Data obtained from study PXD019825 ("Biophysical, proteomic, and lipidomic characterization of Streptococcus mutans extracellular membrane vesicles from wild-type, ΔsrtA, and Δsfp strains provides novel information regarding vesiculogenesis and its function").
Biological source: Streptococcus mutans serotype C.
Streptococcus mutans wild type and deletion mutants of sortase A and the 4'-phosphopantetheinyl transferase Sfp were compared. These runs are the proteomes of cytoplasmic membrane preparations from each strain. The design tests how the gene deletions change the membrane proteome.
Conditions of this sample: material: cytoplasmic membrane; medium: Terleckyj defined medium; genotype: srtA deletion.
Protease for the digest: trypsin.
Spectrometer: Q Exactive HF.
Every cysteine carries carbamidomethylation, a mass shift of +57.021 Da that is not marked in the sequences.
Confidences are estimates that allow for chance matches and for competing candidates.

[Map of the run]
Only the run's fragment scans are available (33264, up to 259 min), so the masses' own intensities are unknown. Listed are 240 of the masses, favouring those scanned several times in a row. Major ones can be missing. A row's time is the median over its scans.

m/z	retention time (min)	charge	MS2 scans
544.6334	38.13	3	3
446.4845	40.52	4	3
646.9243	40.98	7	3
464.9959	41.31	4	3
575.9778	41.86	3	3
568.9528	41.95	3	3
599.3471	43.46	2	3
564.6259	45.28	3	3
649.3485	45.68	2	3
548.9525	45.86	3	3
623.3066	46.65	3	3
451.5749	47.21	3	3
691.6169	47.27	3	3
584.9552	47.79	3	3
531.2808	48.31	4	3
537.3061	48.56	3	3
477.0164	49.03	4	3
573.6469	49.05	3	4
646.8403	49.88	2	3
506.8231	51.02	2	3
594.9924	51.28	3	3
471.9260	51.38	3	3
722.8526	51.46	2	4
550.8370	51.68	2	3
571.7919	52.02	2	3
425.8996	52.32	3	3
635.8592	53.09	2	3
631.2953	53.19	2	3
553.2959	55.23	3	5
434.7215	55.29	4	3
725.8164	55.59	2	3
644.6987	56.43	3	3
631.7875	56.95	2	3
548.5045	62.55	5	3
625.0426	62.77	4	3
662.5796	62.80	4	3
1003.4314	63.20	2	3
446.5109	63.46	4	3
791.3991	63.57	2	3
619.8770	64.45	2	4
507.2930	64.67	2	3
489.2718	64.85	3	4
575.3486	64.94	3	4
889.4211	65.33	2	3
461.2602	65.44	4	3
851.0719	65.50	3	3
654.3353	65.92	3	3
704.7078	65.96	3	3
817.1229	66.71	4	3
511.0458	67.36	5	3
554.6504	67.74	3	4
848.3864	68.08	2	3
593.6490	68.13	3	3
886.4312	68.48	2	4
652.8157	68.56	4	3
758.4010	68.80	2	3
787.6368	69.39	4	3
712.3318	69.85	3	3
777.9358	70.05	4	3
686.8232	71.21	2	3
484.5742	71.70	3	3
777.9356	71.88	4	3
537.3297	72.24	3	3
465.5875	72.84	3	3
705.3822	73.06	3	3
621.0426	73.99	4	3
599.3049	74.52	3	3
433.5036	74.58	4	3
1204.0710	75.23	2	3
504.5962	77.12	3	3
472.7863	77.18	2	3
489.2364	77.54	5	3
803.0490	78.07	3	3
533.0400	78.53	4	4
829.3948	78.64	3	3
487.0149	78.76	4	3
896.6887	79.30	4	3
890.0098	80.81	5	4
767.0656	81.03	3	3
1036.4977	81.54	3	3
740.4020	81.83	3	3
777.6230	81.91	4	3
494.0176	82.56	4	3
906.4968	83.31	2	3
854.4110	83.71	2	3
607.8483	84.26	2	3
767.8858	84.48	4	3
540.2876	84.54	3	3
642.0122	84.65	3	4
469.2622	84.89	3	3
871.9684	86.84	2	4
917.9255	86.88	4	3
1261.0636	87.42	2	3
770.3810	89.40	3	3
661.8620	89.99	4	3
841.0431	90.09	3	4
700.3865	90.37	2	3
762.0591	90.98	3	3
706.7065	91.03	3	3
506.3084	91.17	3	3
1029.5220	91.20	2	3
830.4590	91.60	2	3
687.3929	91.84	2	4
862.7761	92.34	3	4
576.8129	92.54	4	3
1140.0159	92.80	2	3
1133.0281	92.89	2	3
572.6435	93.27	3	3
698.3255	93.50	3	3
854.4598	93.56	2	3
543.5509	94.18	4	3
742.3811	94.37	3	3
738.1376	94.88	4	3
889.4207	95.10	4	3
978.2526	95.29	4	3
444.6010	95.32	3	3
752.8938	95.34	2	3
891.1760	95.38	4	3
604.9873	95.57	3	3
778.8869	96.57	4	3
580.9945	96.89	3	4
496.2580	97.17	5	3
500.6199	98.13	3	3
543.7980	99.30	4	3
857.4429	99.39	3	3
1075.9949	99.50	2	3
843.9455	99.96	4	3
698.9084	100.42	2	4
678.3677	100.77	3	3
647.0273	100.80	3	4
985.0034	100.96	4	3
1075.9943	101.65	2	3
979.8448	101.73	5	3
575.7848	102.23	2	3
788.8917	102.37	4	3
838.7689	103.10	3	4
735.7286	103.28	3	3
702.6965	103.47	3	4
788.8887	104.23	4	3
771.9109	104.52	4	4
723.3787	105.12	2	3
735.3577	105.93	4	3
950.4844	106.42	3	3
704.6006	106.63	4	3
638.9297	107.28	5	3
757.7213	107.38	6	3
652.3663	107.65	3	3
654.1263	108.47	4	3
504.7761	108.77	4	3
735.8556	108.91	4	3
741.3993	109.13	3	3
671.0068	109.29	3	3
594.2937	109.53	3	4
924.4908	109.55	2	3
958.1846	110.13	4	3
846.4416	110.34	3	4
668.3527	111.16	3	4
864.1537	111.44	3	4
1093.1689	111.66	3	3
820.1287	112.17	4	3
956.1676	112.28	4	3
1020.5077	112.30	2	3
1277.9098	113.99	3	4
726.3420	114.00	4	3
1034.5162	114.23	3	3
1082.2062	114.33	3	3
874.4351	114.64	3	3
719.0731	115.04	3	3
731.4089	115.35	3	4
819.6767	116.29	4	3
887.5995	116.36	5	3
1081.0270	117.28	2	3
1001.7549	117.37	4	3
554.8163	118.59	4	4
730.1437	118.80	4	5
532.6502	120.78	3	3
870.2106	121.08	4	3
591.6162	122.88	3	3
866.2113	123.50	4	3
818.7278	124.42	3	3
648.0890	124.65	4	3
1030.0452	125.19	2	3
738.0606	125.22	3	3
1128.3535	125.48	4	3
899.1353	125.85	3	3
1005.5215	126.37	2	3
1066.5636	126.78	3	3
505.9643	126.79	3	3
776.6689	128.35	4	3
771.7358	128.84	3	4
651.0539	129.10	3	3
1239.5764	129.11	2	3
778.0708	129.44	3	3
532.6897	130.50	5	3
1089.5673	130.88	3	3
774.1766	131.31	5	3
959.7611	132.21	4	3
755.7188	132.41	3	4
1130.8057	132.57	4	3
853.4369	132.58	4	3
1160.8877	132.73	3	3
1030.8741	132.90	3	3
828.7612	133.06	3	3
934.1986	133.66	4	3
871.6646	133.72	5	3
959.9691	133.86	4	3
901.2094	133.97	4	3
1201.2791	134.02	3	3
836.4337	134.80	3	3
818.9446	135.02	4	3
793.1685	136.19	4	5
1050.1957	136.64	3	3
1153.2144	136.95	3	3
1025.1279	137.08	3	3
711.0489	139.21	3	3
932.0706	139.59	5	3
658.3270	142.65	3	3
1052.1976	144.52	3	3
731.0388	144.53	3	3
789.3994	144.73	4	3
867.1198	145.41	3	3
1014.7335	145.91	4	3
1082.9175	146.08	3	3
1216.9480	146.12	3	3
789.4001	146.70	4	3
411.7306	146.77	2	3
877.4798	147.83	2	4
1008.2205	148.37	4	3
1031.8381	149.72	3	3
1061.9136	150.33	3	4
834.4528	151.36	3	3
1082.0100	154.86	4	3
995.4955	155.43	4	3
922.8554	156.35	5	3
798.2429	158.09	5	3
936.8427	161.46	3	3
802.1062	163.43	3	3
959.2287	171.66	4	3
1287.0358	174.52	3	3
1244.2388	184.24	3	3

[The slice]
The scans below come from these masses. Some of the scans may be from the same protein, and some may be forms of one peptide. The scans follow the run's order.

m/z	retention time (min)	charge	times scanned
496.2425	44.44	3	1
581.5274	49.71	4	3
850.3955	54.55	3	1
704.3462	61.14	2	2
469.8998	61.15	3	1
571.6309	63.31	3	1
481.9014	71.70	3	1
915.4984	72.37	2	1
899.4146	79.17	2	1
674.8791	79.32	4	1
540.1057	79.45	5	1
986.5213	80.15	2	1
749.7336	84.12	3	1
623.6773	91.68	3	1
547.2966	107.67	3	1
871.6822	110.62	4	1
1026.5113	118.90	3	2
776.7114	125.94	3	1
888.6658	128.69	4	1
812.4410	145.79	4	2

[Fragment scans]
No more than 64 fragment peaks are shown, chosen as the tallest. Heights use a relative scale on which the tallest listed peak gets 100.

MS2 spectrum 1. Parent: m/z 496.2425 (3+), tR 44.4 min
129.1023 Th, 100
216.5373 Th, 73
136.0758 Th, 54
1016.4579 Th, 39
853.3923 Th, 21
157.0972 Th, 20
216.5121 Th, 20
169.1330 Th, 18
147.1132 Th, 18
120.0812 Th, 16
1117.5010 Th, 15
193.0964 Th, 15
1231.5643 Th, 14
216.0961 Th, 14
Peak annotations: 120.0812 = F immonium; 129.1023 = a2; 136.0758 = Y immonium; 147.1132 = y1; 157.0972 = b2; 216.0961 = NT internal; 853.3923 = y6; 1016.4579 = y7; 1117.5010 = y8; 1231.5643 = y9
Putative peptide: VGVNTYCYHFVK
Reliability: confident, 99%

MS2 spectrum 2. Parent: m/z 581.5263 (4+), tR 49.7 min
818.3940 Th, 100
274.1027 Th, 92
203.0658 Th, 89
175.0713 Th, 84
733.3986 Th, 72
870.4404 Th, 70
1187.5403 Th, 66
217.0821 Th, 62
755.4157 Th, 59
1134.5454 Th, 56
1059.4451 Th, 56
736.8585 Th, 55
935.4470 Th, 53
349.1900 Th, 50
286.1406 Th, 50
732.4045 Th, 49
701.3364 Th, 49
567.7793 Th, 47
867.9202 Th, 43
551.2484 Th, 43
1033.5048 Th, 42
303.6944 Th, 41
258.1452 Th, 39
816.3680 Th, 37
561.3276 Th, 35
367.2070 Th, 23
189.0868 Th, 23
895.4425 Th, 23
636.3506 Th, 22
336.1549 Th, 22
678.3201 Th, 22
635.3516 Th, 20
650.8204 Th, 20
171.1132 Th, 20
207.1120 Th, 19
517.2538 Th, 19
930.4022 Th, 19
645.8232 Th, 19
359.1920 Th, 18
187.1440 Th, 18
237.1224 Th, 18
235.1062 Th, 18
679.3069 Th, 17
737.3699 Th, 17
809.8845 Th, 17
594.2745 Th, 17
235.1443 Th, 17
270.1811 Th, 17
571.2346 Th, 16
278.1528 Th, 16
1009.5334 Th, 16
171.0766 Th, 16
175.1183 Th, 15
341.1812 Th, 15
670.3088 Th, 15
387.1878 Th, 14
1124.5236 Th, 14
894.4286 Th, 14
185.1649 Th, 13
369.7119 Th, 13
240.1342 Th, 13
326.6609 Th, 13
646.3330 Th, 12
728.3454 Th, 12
Peak annotations: 175.0713 = a2; 203.0658 = b2; 270.1811 = GLV internal; 274.1027 = TDG internal; 278.1528 = y2; 286.1406 = DGL internal; 336.1549 = YAT internal; 349.1900 = y3; 387.1878 = TDGL internal; 551.2484 = y5; 571.2346 = b6-H2O; 594.2745 = y10++; 650.8204 = y11++; 670.3088 = b7-H2O; 679.3069 = y6; 701.3364 = y12++; 728.3454 = y13-NH3++; 736.8585 = y13++; 809.8845 = y14-NH3++; 816.3680 = y7; 818.3940 = y14++; 867.9202 = y15++; 930.4022 = y8; 1059.4451 = y9; 1187.5403 = y10
Putative peptide: SDTDGLVYATIKENHQSDAMK
Reliability: confident, 99%

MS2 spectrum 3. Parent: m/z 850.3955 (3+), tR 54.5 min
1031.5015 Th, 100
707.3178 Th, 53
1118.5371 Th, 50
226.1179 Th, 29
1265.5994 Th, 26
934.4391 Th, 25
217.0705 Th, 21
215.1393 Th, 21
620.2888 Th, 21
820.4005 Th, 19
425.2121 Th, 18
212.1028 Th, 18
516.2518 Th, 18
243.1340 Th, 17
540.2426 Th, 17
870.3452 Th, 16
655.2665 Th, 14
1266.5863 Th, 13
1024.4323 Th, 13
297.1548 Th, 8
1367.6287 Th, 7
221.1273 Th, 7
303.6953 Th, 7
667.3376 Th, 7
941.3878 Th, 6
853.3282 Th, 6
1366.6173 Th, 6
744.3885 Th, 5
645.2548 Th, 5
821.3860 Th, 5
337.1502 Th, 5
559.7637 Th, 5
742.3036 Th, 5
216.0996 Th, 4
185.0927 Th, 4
Peak annotations: 185.0927 = SP internal; 212.1028 = PN internal; 215.1393 = a2; 226.1179 = PQ internal; 243.1340 = b2; 297.1548 = PQA internal; 425.2121 = PQAQ internal; 516.2518 = y9++; 540.2426 = PQAQD internal; 559.7637 = y10++; 620.2888 = y5; 655.2665 = PQAQDD internal; 667.3376 = b6; 707.3178 = y6; 820.4005 = y7; 934.4391 = y8; 1031.5015 = y9; 1118.5371 = y10; 1265.5994 = y11
Putative peptide: IEPQAQDDSQATFSPNISSQEEK
Reliability: probable, 90%

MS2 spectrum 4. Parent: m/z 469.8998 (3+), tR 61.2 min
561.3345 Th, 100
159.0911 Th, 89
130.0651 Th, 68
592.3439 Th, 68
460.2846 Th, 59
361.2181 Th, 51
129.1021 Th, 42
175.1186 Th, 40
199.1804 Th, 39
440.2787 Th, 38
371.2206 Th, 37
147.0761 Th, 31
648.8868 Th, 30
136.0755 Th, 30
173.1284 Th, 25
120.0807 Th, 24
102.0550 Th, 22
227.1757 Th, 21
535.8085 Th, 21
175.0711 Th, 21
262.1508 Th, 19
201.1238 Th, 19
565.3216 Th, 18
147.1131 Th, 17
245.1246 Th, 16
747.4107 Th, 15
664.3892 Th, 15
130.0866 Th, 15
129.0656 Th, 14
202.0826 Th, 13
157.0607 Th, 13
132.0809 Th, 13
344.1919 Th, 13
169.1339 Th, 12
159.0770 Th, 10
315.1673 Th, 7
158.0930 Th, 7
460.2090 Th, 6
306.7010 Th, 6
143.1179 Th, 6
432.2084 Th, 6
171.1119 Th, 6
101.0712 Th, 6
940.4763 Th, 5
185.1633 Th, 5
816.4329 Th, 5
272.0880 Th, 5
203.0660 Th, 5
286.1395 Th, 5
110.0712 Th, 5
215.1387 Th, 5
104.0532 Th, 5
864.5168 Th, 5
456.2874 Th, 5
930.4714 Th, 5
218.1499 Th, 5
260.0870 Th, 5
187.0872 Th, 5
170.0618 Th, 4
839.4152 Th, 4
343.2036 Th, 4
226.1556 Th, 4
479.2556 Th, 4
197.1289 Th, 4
Peak annotations: 143.1179 = GL-CO internal; 147.0761 = a2; 157.0607 = b2-H2O; 158.0930 = y1-NH3; 159.0911 = W immonium; 171.1119 = GL internal; 173.1284 = TV-CO internal; 175.0711 = b2; 175.1186 = y1; 201.1238 = TV internal; 202.0826 = NS internal; 203.0660 = SD internal; 245.1246 = y2-NH3; 260.0870 = SDG internal; 262.1508 = y2; 272.0880 = b3-H2O; 286.1395 = DGL internal; 315.1673 = LNS internal; 343.2036 = y3-H2O; 344.1919 = y3-NH3; 361.2181 = y3; 460.2846 = y4; 561.3345 = y5; 747.4107 = y6; 816.4329 = y7-H2O; 930.4714 = y8-H2O
Putative peptide: SSDGLNSWTVVSR
Reliability: confident, 99%

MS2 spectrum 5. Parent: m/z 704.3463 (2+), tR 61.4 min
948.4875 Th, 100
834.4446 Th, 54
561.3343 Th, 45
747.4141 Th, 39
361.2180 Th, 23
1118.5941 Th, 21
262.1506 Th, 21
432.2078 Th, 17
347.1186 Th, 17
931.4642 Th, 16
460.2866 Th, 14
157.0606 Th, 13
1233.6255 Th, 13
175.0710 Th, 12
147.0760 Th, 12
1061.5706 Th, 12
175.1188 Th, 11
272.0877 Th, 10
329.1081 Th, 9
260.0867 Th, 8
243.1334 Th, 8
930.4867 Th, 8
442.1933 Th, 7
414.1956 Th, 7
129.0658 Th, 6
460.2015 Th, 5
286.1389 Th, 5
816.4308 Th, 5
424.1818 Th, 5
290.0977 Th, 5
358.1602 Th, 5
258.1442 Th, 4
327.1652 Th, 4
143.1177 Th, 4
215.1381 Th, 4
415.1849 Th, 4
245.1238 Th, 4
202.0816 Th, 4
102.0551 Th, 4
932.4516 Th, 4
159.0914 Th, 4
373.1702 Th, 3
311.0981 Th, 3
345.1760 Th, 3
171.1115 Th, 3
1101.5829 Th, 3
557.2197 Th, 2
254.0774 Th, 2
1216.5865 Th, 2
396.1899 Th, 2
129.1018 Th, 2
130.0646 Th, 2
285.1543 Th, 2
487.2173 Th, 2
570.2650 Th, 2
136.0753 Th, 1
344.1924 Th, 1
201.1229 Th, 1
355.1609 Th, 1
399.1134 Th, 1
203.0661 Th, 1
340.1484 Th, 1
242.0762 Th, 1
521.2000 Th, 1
Same neutral mass as scan 4, at another charge and at about the same time. The peaks in common include scan 4's b2, y1, y2, y3, y4, y5 and y6.
Peak annotations: 143.1177 = GL-CO internal; 147.0760 = a2; 157.0606 = b2-H2O; 159.0914 = W immonium; 171.1115 = GL internal; 175.0710 = b2; 175.1188 = y1; 201.1229 = TV internal; 202.0816 = NS internal; 203.0661 = SD internal; 242.0762 = SDG-H2O internal; 245.1238 = y2-NH3; 260.0867 = SDG internal; 262.1506 = y2; 272.0877 = b3-H2O; 285.1543 = GLN internal; 286.1389 = DGL internal; 290.0977 = b3; 329.1081 = b4-H2O; 344.1924 = y3-NH3; 347.1186 = b4; 361.2180 = y3; 373.1702 = SDGL internal; 432.2078 = a5; 442.1933 = b5-H2O; 460.2015 = b5; 460.2866 = y4; 557.2197 = b6-NH3; 561.3343 = y5; 747.4141 = y6; 816.4308 = y7-H2O; 834.4446 = y7; 931.4642 = y8-NH3; 948.4875 = y8; 1061.5706 = y9; 1118.5941 = y10; 1216.5865 = y11-NH3; 1233.6255 = y11
Putative peptide: SSDGLNSWTVVSR
Reliability: confident, 99%

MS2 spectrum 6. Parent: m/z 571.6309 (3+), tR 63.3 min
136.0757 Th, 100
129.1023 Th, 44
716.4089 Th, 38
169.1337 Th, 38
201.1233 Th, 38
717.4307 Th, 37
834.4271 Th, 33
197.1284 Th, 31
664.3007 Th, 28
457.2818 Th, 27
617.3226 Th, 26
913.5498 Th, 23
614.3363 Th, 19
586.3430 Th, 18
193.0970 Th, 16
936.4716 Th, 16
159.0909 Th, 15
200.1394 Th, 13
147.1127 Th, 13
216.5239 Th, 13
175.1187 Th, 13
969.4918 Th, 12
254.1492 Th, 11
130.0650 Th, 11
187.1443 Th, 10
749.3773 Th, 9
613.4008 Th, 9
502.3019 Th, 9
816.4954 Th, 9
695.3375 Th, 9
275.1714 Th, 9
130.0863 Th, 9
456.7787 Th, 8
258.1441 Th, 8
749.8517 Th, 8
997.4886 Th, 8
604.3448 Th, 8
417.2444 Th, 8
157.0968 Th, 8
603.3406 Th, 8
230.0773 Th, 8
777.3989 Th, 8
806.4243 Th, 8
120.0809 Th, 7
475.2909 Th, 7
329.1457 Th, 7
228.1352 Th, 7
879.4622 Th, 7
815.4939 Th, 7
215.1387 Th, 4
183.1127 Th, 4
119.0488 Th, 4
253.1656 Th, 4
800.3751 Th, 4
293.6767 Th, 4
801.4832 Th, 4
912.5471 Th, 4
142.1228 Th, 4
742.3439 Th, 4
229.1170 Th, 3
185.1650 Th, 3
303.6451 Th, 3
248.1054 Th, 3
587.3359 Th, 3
Peak annotations: 129.1023 = y1-H2O; 130.0863 = y1-NH3; 136.0757 = Y immonium; 147.1127 = y1; 159.0909 = W immonium; 253.1656 = b2-NH3; 258.1441 = y2-NH3; 275.1714 = y2; 329.1457 = VDN internal; 502.3019 = y4; 586.3430 = a5; 614.3363 = b5; 617.3226 = y5; 777.3989 = b6; 834.4271 = b7; 879.4622 = y7; 936.4716 = y8; 969.4918 = a8; 997.4886 = b8
Putative peptide: LRGTWYGYVDNLQK
Reliability: confident, 99%

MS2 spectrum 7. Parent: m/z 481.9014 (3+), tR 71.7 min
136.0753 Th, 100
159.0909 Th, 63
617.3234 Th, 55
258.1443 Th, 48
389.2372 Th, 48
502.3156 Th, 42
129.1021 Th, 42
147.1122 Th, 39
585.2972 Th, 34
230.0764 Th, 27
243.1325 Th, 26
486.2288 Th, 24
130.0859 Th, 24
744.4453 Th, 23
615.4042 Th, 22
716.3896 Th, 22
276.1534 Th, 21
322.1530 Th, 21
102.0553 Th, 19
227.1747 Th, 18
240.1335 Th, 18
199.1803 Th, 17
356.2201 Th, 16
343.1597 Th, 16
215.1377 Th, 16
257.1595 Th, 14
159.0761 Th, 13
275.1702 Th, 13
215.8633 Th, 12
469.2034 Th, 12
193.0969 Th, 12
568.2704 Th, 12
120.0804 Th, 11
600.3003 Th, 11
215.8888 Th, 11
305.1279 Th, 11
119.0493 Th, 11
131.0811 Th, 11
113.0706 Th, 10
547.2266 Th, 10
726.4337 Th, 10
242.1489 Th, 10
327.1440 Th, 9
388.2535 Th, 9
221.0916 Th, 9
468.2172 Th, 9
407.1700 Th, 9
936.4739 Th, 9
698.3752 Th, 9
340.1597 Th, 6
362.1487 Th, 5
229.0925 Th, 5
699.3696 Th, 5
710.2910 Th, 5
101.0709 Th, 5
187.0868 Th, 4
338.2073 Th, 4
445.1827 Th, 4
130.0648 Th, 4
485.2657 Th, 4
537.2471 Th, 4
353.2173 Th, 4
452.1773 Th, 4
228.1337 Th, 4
Relative to scan 6, this peptide measures about 269.19 Da lighter. The peaks in common include scan 6's y1, y2, y5 and y8.
Peak annotations: 101.0709 = Q immonium; 129.1021 = y1-H2O; 130.0859 = y1-NH3; 131.0811 = a2; 136.0753 = Y immonium; 147.1122 = y1; 159.0761 = b2; 159.0909 = W immonium; 193.0969 = YG-CO internal; 221.0916 = YG internal; 228.1337 = NL internal; 230.0764 = DN internal; 242.1489 = LQ internal; 257.1595 = y2-H2O; 258.1443 = y2-NH3; 275.1702 = y2; 327.1440 = b3-H2O; 343.1597 = DNL internal; 388.2535 = y3; 407.1700 = WYG internal; 485.2657 = y4-NH3; 547.2266 = b5-H2O; 600.3003 = y5-NH3; 617.3234 = y5; 698.3752 = y6-H2O; 699.3696 = y6-NH3; 710.2910 = b6-H2O; 716.3896 = y6; 936.4739 = y8
Putative peptide: GTWYGYVDNLQK
Reliability: confident, 99%
Apparently also in the isolation window: NNKEVLELILEK/3 at m/z 481.28, with 229.0925 = b2; 276.1534 = y2; 389.2372 = y3; 486.2288 = b4; 585.2972 = b5; 615.4042 = y5; 744.4453 = y6

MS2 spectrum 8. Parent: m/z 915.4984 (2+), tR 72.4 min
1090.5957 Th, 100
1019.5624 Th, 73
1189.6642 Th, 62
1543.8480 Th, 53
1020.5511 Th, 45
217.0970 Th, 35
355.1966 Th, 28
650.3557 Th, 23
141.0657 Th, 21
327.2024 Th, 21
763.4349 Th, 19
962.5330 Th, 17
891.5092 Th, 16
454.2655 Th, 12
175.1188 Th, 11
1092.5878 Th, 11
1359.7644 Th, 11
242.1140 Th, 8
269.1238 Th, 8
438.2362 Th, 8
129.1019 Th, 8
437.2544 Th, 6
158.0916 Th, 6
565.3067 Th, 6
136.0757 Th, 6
Peak annotations: 136.0757 = Y immonium; 141.0657 = b2-H2O; 158.0916 = y1-NH3; 175.1188 = y1; 242.1140 = PSG internal; 269.1238 = b3-H2O; 327.2024 = LGGV internal; 355.1966 = PSGL internal; 437.2544 = y3; 454.2655 = PSGLV internal; 650.3557 = y6; 763.4349 = y7; 891.5092 = y8; 962.5330 = y9; 1019.5624 = y10; 1090.5957 = y11; 1189.6642 = y12; 1359.7644 = y14; 1543.8480 = y16
Putative peptide: GTQPSGLVAGAQLGGVYVR
Reliability: confident, 99%

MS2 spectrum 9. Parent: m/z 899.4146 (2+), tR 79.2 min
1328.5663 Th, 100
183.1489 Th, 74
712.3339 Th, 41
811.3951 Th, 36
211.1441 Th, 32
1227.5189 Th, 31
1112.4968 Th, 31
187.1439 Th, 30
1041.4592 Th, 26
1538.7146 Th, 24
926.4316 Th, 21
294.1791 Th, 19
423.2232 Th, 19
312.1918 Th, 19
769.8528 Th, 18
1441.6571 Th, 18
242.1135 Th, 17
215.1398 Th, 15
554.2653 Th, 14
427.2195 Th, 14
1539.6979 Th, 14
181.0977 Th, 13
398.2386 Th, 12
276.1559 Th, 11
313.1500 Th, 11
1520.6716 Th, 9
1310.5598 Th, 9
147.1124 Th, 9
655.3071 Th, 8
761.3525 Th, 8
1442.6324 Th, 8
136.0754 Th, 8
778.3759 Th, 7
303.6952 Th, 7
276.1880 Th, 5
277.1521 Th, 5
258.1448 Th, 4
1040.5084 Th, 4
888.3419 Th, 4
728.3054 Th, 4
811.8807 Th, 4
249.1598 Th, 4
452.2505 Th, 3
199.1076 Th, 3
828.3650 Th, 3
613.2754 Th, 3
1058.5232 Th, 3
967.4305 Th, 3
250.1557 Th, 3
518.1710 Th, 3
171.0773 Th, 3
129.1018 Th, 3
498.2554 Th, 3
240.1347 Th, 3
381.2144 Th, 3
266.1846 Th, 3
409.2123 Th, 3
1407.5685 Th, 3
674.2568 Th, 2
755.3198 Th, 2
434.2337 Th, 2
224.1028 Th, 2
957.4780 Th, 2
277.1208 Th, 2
Peak annotations: 129.1018 = y1-H2O; 147.1124 = y1; 181.0977 = TP-H2O internal; 183.1489 = PI-CO internal; 187.1439 = IT-CO internal; 199.1076 = TP internal; 211.1441 = PI internal; 215.1398 = IT internal; 242.1135 = b3-H2O; 258.1448 = y2-H2O; 276.1559 = y2; 277.1208 = FE internal; 294.1791 = TPI-H2O internal; 312.1918 = TPI internal; 423.2232 = y3; 427.2195 = PITD internal; 452.2505 = b5-H2O; 498.2554 = PITDA internal; 554.2653 = y4; 655.3071 = y5; 712.3339 = y6; 761.3525 = y14-NH3++; 769.8528 = y14++; 811.3951 = y7; 811.8807 = y15-NH3++; 926.4316 = y8; 1041.4592 = y9; 1112.4968 = y10; 1227.5189 = y11; 1310.5598 = y12-H2O; 1328.5663 = y12; 1441.6571 = y13; 1520.6716 = y14-H2O; 1538.7146 = y14
Putative peptide: ASTPITDADDVGTMFEK
Reliability: confident, 99%

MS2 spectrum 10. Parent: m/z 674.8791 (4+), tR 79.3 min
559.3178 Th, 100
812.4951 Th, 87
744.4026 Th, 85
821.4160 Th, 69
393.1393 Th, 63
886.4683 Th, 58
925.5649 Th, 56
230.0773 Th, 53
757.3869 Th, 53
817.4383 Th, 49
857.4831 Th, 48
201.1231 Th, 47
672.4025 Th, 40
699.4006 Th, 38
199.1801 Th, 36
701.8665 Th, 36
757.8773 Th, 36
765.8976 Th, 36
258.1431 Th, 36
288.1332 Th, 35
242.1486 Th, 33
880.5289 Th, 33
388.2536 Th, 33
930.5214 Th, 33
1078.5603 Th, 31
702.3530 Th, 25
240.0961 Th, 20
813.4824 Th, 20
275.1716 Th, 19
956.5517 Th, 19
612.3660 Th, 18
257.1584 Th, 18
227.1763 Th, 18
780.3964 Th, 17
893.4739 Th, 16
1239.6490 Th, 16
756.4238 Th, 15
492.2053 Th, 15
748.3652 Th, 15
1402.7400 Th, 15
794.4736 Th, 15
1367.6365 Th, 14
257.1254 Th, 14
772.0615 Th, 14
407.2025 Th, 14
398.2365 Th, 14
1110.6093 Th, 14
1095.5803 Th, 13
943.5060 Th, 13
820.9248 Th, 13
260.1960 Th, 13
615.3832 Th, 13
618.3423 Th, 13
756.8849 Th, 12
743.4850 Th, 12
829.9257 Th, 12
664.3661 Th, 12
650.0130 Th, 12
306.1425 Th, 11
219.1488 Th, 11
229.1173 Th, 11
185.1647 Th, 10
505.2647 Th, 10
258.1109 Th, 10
Peak annotations: 257.1584 = y2-H2O; 258.1431 = y2-NH3; 275.1716 = y2; 388.2536 = y3; 398.2365 = b7-NH3++; 612.3660 = b5; 615.3832 = y5; 699.4006 = b6; 701.8665 = y11++; 743.4850 = y6; 756.8849 = y12-H2O++; 757.3869 = y12-NH3++; 765.8976 = y12++; 794.4736 = b7-H2O; 812.4951 = b7; 820.9248 = y13-H2O++; 821.4160 = y13-NH3++; 829.9257 = y13++; 880.5289 = y7; 886.4683 = y14++; 925.5649 = b8; 1110.6093 = y9; 1239.6490 = y10; 1402.7400 = y11
Putative peptide: LKQEISLLLQQYETEHKNLLQK
Reliability: confident, 99%
Apparently also in the isolation window: DNYVIPLAMANK/2 at m/z 674.85, with 230.0773 = b2; 393.1393 = b3; 492.2053 = b4; 744.4026 = y7; 857.4831 = y8; 956.5517 = y9

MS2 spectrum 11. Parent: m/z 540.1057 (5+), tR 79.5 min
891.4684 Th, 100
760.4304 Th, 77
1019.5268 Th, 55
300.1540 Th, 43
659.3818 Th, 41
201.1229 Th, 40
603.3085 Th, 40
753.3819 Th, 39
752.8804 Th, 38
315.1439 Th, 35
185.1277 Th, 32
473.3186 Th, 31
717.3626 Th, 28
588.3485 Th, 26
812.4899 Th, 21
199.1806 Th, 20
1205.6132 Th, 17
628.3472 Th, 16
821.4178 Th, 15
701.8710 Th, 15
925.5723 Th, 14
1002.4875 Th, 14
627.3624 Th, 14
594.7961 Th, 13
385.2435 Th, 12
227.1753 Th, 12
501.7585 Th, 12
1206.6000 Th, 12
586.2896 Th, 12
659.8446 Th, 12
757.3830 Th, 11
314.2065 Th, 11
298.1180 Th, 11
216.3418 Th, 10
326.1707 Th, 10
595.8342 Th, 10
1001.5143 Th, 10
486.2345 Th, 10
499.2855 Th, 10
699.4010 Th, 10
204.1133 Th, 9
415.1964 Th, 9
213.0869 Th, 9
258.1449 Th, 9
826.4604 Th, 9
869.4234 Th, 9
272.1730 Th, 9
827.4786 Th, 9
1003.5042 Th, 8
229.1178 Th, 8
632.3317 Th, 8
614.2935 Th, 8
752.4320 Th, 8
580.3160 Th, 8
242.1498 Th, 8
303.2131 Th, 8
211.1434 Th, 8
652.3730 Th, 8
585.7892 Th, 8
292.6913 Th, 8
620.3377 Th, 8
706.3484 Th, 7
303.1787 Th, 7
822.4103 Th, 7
The same neutral mass as scan 10, at another charge and at about the same time. Shared peaks include scan 10's b6, b7, b8 and y11++.
Peak annotations: 258.1449 = y2-NH3; 499.2855 = b4; 620.3377 = y10++; 699.4010 = b6; 701.8710 = y11++; 757.3830 = y12-NH3++; 812.4899 = b7; 821.4178 = y13-NH3++; 925.5723 = b8
Putative peptide: LKQEISLLLQQYETEHKNLLQK
Reliability: probable, 90%

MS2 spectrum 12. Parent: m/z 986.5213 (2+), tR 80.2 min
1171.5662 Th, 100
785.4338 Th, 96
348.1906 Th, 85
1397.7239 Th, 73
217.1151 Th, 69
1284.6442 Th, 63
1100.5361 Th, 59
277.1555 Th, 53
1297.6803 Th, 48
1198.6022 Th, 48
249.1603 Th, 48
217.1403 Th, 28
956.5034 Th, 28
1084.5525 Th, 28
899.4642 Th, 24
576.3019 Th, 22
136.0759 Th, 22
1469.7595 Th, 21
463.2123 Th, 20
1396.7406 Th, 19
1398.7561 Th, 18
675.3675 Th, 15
Peak annotations: 136.0759 = Y immonium; 249.1603 = a2; 277.1555 = b2; 348.1906 = b3; 576.3019 = b5; 675.3675 = b6; 785.4338 = y7; 956.5034 = y9; 1084.5525 = y11; 1198.6022 = y12; 1284.6442 = b13; 1297.6803 = y13; 1396.7406 = y14
Putative peptide: IYAVEVVNGAGNPGEIIEK
Reliability: confident, 99%

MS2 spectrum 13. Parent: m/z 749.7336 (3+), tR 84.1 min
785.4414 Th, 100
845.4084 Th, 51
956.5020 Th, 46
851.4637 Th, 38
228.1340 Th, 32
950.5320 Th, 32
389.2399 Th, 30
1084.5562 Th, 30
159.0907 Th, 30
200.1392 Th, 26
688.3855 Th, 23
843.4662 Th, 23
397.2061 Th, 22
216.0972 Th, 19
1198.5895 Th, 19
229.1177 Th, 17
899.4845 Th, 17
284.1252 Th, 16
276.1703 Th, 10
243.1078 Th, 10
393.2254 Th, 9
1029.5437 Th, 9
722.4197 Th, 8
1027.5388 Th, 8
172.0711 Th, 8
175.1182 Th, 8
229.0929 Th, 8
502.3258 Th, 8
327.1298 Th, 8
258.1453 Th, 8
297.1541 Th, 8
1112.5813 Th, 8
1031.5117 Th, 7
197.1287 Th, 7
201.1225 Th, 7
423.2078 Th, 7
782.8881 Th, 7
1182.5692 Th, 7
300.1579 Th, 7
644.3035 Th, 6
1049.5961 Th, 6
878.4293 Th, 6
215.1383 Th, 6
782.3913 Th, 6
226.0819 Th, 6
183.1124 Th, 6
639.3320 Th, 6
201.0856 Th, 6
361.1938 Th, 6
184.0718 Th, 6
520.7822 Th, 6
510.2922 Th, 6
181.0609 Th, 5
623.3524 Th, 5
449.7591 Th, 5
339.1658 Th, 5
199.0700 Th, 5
Compared with scan 12, the neutral mass is about 275.15 Da heavier. The peaks in common include scan 12's y7, y9, y11 and y12. Shifted by that mass: that scan's b3 to 623.3524 (b5 here), b5 to 851.4637 (b7 here), b6 to 950.5320 (b8 here).
Peak annotations: 172.0711 = NG internal; 201.1225 = VE-CO internal; 229.1177 = VE internal; 243.1078 = NGA internal; 258.1453 = y2-H2O; 276.1703 = b2; 284.1252 = PGE internal; 389.2399 = y3; 393.2254 = y7++; 397.2061 = PGEI internal; 502.3258 = y4; 510.2922 = PGEII internal; 623.3524 = b5; 639.3320 = PGEIIE internal; 688.3855 = y6; 722.4197 = b6; 785.4414 = y7; 851.4637 = b7; 899.4845 = y8; 950.5320 = b8; 956.5020 = y9; 1027.5388 = y10; 1049.5961 = b9; 1084.5562 = y11; 1198.5895 = y12
Putative peptide: FKIYAVEVVNGAGNPGEIIEK
Reliability: probable, 90%

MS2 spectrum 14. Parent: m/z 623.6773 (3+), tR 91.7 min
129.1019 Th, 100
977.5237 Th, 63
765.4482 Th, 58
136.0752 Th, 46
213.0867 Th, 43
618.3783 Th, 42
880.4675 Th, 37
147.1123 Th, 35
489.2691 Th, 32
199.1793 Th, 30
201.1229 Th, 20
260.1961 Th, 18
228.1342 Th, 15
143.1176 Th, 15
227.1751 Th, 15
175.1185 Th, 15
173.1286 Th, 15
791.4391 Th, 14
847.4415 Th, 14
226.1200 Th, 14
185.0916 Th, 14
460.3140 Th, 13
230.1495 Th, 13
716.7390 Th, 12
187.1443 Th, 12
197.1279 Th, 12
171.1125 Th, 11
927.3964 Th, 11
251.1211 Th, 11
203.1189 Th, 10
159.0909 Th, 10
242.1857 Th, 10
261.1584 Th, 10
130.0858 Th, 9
Peak annotations: 129.1019 = y1-H2O; 130.0858 = y1-NH3; 147.1123 = y1; 173.1286 = TV-CO internal; 185.0916 = PD-CO internal; 199.1793 = LI-CO internal; 201.1229 = TV internal; 213.0867 = PD internal; 227.1751 = LI internal; 230.1495 = b2; 242.1857 = y2-H2O; 260.1961 = y2; 261.1584 = IF internal; 460.3140 = y4; 489.2691 = y9++; 618.3783 = y6; 765.4482 = y7; 791.4391 = b7; 880.4675 = y8; 977.5237 = y9
Putative peptide: TKLIFMGTPDFSATVLK
Reliability: confident, 99%

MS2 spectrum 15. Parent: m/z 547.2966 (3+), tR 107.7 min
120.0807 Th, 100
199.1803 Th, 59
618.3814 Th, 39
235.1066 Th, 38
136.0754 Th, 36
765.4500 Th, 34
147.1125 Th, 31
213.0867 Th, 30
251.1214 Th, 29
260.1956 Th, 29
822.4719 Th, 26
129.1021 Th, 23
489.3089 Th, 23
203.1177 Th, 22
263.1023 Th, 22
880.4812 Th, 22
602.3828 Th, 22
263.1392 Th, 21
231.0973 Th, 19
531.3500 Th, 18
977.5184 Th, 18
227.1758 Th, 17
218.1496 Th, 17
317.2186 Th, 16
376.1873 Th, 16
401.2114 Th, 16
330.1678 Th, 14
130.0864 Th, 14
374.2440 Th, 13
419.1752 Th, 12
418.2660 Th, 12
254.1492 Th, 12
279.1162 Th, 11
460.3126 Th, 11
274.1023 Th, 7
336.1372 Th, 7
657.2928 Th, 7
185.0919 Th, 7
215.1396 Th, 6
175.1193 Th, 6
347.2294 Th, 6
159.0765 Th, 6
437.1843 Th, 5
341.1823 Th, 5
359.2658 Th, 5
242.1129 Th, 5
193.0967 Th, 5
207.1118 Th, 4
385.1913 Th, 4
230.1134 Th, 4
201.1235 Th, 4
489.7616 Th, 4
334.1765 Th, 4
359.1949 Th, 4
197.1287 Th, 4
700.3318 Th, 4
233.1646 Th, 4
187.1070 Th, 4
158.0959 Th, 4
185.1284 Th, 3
Relative to scan 14, this peptide measures about 229.14 Da lighter. The peaks in common include scan 14's y1, y2, y4, y6, y7 and y8.
Peak annotations: 120.0807 = F immonium; 129.1021 = y1-H2O; 130.0864 = y1-NH3; 147.1125 = y1; 159.0765 = GT internal; 185.0919 = PD-CO internal; 199.1803 = a2; 201.1235 = TV internal; 207.1118 = FS-CO internal; 213.0867 = PD internal; 227.1758 = b2; 235.1066 = FS internal; 251.1214 = FM-CO internal; 260.1956 = y2; 263.1023 = DF internal; 279.1162 = FM internal; 336.1372 = FMG internal; 359.1949 = SATV internal; 359.2658 = y3; 374.2440 = b3; 437.1843 = FMGT internal; 460.3126 = y4; 531.3500 = y5; 618.3814 = y6; 765.4500 = y7; 880.4812 = y8
Putative peptide: LIFMGTPDFSATVLK
Reliability: confident, 99%

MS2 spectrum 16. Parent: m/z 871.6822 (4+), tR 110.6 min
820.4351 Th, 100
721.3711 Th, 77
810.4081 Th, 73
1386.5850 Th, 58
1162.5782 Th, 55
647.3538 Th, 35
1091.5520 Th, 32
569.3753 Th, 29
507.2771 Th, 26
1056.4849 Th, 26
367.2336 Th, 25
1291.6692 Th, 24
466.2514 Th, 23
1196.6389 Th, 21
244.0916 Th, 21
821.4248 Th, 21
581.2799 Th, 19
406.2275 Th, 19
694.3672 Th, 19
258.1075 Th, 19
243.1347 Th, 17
Peak annotations: 243.1347 = IE internal; 244.0916 = AGD internal; 258.1075 = QE internal; 406.2275 = y4; 507.2771 = y5; 721.3711 = y7; 820.4351 = y8; 1091.5520 = y11; 1162.5782 = y12
Putative peptide: EFKN(+0.98)IEGLEVGQEITVEQFEAGDVVDVTGTTK with an M+1 precursor
Reliability: unlikely, 25%
Lower-ranked matches: EFKNIEGLEVGQEITVEQFEAGDVVDVTGTTK with an M+2 precursor, unlikely, 15%; EFKNIEGLEVGQ(+0.98)EITVEQFEAGDVVDVTGTTK with an M+1 precursor, unlikely, 10%; EFKNIEGLEVGQEITVEQ(+0.98)FEAGDVVDVTGTTK with an M+1 precursor, unlikely, 10%
Deamidation and a 13C precursor both add about 1 Da.

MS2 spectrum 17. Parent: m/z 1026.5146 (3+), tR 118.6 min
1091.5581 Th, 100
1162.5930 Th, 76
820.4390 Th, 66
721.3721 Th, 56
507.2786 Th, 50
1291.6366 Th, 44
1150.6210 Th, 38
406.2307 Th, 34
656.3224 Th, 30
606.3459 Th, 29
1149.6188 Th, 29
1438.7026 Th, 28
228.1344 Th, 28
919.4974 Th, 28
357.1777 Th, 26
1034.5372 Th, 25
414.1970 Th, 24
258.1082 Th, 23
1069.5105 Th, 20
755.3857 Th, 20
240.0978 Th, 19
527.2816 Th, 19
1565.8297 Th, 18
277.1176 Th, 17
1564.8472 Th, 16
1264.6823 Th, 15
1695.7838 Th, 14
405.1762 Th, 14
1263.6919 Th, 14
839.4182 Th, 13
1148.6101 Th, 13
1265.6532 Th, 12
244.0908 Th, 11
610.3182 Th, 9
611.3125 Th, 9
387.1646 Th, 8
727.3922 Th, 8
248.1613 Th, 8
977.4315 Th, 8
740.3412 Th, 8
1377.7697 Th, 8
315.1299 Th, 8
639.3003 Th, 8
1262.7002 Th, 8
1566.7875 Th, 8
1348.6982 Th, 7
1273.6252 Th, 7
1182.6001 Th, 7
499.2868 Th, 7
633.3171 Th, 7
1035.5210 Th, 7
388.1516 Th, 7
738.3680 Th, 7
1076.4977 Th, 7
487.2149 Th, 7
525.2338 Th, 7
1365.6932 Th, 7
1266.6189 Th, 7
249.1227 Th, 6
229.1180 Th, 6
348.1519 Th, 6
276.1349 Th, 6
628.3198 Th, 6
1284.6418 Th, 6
Peak annotations: 228.1344 = b2; 229.1180 = EV internal; 240.0978 = QE-H2O internal; 244.0908 = AGD internal; 248.1613 = y2; 249.1227 = FE-CO internal; 258.1082 = QE internal; 276.1349 = QF internal; 277.1176 = FE internal; 315.1299 = GQE internal; 357.1777 = b3; 387.1646 = EQF-H2O internal; 405.1762 = EQF internal; 406.2307 = y4; 414.1970 = b4; 499.2868 = a5; 507.2786 = y5; 527.2816 = b5; 606.3459 = y6; 639.3003 = b6-NH3; 656.3224 = b6; 721.3721 = y7; 738.3680 = b7-NH3; 755.3857 = b7; 820.4390 = y8; 919.4974 = y9; 1034.5372 = y10; 1069.5105 = b10; 1091.5581 = y11; 1162.5930 = y12; 1182.6001 = b11; 1265.6532 = b12-H2O; 1266.6189 = b12-NH3; 1273.6252 = y13-H2O; 1291.6366 = y13; 1365.6932 = b13-NH3; 1438.7026 = y14; 1695.7838 = y16
Putative peptide: NIEGLEVGQEITVEQFEAGDVVDVTGTTK
Reliability: confident, 99%

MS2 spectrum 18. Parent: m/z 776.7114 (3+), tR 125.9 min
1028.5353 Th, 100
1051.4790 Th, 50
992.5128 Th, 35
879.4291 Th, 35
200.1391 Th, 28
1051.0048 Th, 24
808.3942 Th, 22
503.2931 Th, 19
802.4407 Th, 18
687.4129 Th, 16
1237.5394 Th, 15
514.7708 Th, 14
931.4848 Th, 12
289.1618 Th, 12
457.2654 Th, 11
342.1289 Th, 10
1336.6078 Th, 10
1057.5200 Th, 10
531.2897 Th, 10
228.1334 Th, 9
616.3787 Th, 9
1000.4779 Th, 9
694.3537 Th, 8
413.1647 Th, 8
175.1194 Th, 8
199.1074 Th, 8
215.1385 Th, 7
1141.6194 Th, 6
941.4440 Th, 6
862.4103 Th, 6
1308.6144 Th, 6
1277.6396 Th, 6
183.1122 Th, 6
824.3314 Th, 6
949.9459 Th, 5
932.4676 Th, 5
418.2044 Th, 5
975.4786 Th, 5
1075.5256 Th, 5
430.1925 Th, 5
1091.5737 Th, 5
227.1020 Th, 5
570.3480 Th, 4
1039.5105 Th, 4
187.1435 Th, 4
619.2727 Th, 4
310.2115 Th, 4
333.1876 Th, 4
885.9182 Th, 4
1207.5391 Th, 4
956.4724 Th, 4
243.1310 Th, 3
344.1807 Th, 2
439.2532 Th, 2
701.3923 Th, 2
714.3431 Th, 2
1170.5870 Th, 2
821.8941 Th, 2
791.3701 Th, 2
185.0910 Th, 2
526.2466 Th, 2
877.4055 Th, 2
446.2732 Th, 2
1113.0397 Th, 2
Peak annotations: 175.1194 = y1; 187.1435 = LT-CO internal; 200.1391 = a2; 215.1385 = LT internal; 228.1334 = b2; 289.1618 = y2; 418.2044 = y3; 531.2897 = y4; 694.3537 = y5; 791.3701 = y6-NH3; 808.3942 = y6; 821.8941 = y13++; 862.4103 = y7-NH3; 877.4055 = y14-NH3++; 879.4291 = y7; 885.9182 = y14++; 941.4440 = y15-NH3++; 949.9459 = y15++; 975.4786 = y8-NH3; 992.5128 = y8; 1000.4779 = y16++; 1051.0048 = y17++; 1051.4790 = b9; 1091.5737 = y9; 1237.5394 = b10; 1277.6396 = y10; 1308.6144 = a11; 1336.6078 = b11
Putative peptide: NLTTQQVEDWVIANYLENR plus a sodium ion in place of a proton (+21.982 Da), site not determined
Reliability: probable, 90%

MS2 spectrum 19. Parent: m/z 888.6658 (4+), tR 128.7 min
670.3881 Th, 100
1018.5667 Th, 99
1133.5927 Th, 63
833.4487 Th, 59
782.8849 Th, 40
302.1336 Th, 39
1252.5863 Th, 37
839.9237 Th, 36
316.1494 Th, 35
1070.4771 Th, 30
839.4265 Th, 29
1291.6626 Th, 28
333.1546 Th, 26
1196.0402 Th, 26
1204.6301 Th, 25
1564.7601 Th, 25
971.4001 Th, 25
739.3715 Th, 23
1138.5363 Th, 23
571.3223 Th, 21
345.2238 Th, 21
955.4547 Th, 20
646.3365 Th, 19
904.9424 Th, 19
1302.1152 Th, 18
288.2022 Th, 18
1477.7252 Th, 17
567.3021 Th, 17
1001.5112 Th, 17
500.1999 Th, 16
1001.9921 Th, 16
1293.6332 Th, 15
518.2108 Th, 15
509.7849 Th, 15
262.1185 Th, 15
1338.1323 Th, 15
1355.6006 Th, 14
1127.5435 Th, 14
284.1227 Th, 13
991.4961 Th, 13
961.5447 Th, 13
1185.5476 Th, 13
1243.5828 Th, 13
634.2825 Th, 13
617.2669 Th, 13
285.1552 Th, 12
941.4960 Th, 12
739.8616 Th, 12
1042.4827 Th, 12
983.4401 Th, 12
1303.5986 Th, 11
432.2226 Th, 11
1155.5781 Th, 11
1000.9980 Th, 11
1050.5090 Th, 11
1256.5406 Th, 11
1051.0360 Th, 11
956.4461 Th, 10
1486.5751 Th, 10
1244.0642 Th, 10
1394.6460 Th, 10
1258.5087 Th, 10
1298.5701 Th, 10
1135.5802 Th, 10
Peak annotations: no assignments
Putative peptide: no reliable match

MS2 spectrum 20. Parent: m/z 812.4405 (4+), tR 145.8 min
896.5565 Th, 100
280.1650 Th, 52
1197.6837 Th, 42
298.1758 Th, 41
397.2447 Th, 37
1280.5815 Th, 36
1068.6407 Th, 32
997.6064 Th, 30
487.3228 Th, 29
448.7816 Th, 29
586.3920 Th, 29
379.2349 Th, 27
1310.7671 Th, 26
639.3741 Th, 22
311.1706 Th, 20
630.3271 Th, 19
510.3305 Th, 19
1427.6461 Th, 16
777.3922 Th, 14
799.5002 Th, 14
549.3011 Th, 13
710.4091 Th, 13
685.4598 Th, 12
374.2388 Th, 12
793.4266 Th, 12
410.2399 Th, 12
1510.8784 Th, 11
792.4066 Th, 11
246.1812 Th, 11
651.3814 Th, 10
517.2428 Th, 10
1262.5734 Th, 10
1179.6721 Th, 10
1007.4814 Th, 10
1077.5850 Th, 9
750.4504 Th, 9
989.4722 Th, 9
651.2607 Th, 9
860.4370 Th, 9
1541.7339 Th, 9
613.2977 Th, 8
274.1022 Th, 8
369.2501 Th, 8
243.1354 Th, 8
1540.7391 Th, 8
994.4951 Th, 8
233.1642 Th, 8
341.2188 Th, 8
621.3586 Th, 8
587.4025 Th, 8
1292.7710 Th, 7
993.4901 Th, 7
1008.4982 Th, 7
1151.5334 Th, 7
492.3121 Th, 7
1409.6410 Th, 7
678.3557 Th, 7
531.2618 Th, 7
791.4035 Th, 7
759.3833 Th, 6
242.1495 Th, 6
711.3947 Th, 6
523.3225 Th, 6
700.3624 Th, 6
Peak annotations: 242.1495 = QI internal; 243.1354 = IE internal; 246.1812 = y2; 274.1022 = ESG internal; 280.1650 = PVT-H2O internal; 298.1758 = PVT internal; 311.1706 = PNV internal; 341.2188 = VLQ internal; 374.2388 = y3; 397.2447 = PVTV internal; 410.2399 = PNVV internal; 448.7816 = y8++; 487.3228 = y4; 510.3305 = PVTVI internal; 517.2428 = b5; 523.3225 = PNVVL internal; 586.3920 = y5; 613.2977 = b6-NH3; 630.3271 = b6; 639.3741 = PVTVIE internal; 651.3814 = PNVVLQ internal; 685.4598 = y6; 759.3833 = b7-H2O; 777.3922 = b7; 799.5002 = y7; 860.4370 = b8-H2O; 896.5565 = y8; 989.4722 = b9-H2O; 997.6064 = y9; 1007.4814 = b9; 1068.6407 = y10; 1151.5334 = b11; 1179.6721 = y11-H2O; 1197.6837 = y11; 1262.5734 = b12-H2O; 1280.5815 = b12; 1310.7671 = y12; 1409.6410 = b13-H2O; 1427.6461 = b13; 1510.8784 = y14; 1540.7391 = b14; 1541.7339 = b14 isotope
Putative peptide: VGMTQIFTESGEFIPVTVIEATPNVVLQVK
Reliability: confident, 99%

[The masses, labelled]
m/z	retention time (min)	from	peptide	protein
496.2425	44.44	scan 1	VGVNTYCYHFVK	DUF4391 domain-containing protein (A0AAX1K4G0)
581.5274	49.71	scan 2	SDTDGLVYATIKENHQSDAMK	DUF4391 domain-containing protein (A0AAX1K4G0)
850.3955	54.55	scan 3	IEPQAQDDSQATFSPNISSQEEK	fmt
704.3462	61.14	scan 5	SSDGLNSWTVVSR	DUF4391 domain-containing protein (A0AAX1K4G0)
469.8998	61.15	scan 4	SSDGLNSWTVVSR	DUF4391 domain-containing protein (A0AAX1K4G0)
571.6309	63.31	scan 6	LRGTWYGYVDNLQK	DUF4391 domain-containing protein (A0AAX1K4G0)
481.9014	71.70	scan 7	GTWYGYVDNLQK	DUF4391 domain-containing protein (A0AAX1K4G0)
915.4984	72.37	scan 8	GTQPSGLVAGAQLGGVYVR	DUF4391 domain-containing protein (A0AAX1K4G0)
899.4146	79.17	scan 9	ASTPITDADDVGTMFEK	fmt
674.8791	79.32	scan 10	LKQEISLLLQQYETEHKNLLQK	DUF4391 domain-containing protein (A0AAX1K4G0)
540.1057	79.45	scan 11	LKQEISLLLQQYETEHKNLLQK	DUF4391 domain-containing protein (A0AAX1K4G0)
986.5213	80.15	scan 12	IYAVEVVNGAGNPGEIIEK	fmt
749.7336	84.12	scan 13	FKIYAVEVVNGAGNPGEIIEK	fmt
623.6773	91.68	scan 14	TKLIFMGTPDFSATVLK	fmt
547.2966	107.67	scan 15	LIFMGTPDFSATVLK	fmt
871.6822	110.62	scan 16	EFKN(+0.98)IEGLEVGQEITVEQFEAGDVVDVTGTTK with an M+1 precursor (only a guess)	rplC, if the peptide is right
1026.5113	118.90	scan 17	NIEGLEVGQEITVEQFEAGDVVDVTGTTK	rplC
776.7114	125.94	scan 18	NLTTQQVEDWVIANYLENR with a sodium ion in place of a proton (+21.982 Da) (unlocalised)	DUF4391 domain-containing protein (A0AAX1K4G0)
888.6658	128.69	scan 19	no label	-
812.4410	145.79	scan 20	VGMTQIFTESGEFIPVTVIEATPNVVLQVK	rplC

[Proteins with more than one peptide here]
- Scans 1, 2, 4, 5, 6, 7, 8, 10, 11 and 18: 8 peptides of DUF4391 domain-containing protein (IGS65_002690, A0AAX1K4G0). These scans cover residues 46-67, 142-155, 186-216, 280-298, 315-335 and 361-373 of its 378 residues.
- Scans 3, 9, 12, 13, 14 and 15: 6 peptides of Methionyl-tRNA formyltransferase (fmt, Q8DVK4). These scans cover residues 2-18, 152-168, 189-211 and 243-263 of its 311 residues.
- Scans 17 and 20: 2 peptides of Large ribosomal subunit protein uL3 (rplC, Q8DS16). These scans cover residues 10-39 and 85-113 of its 208 residues. Scan 16 may belong here too.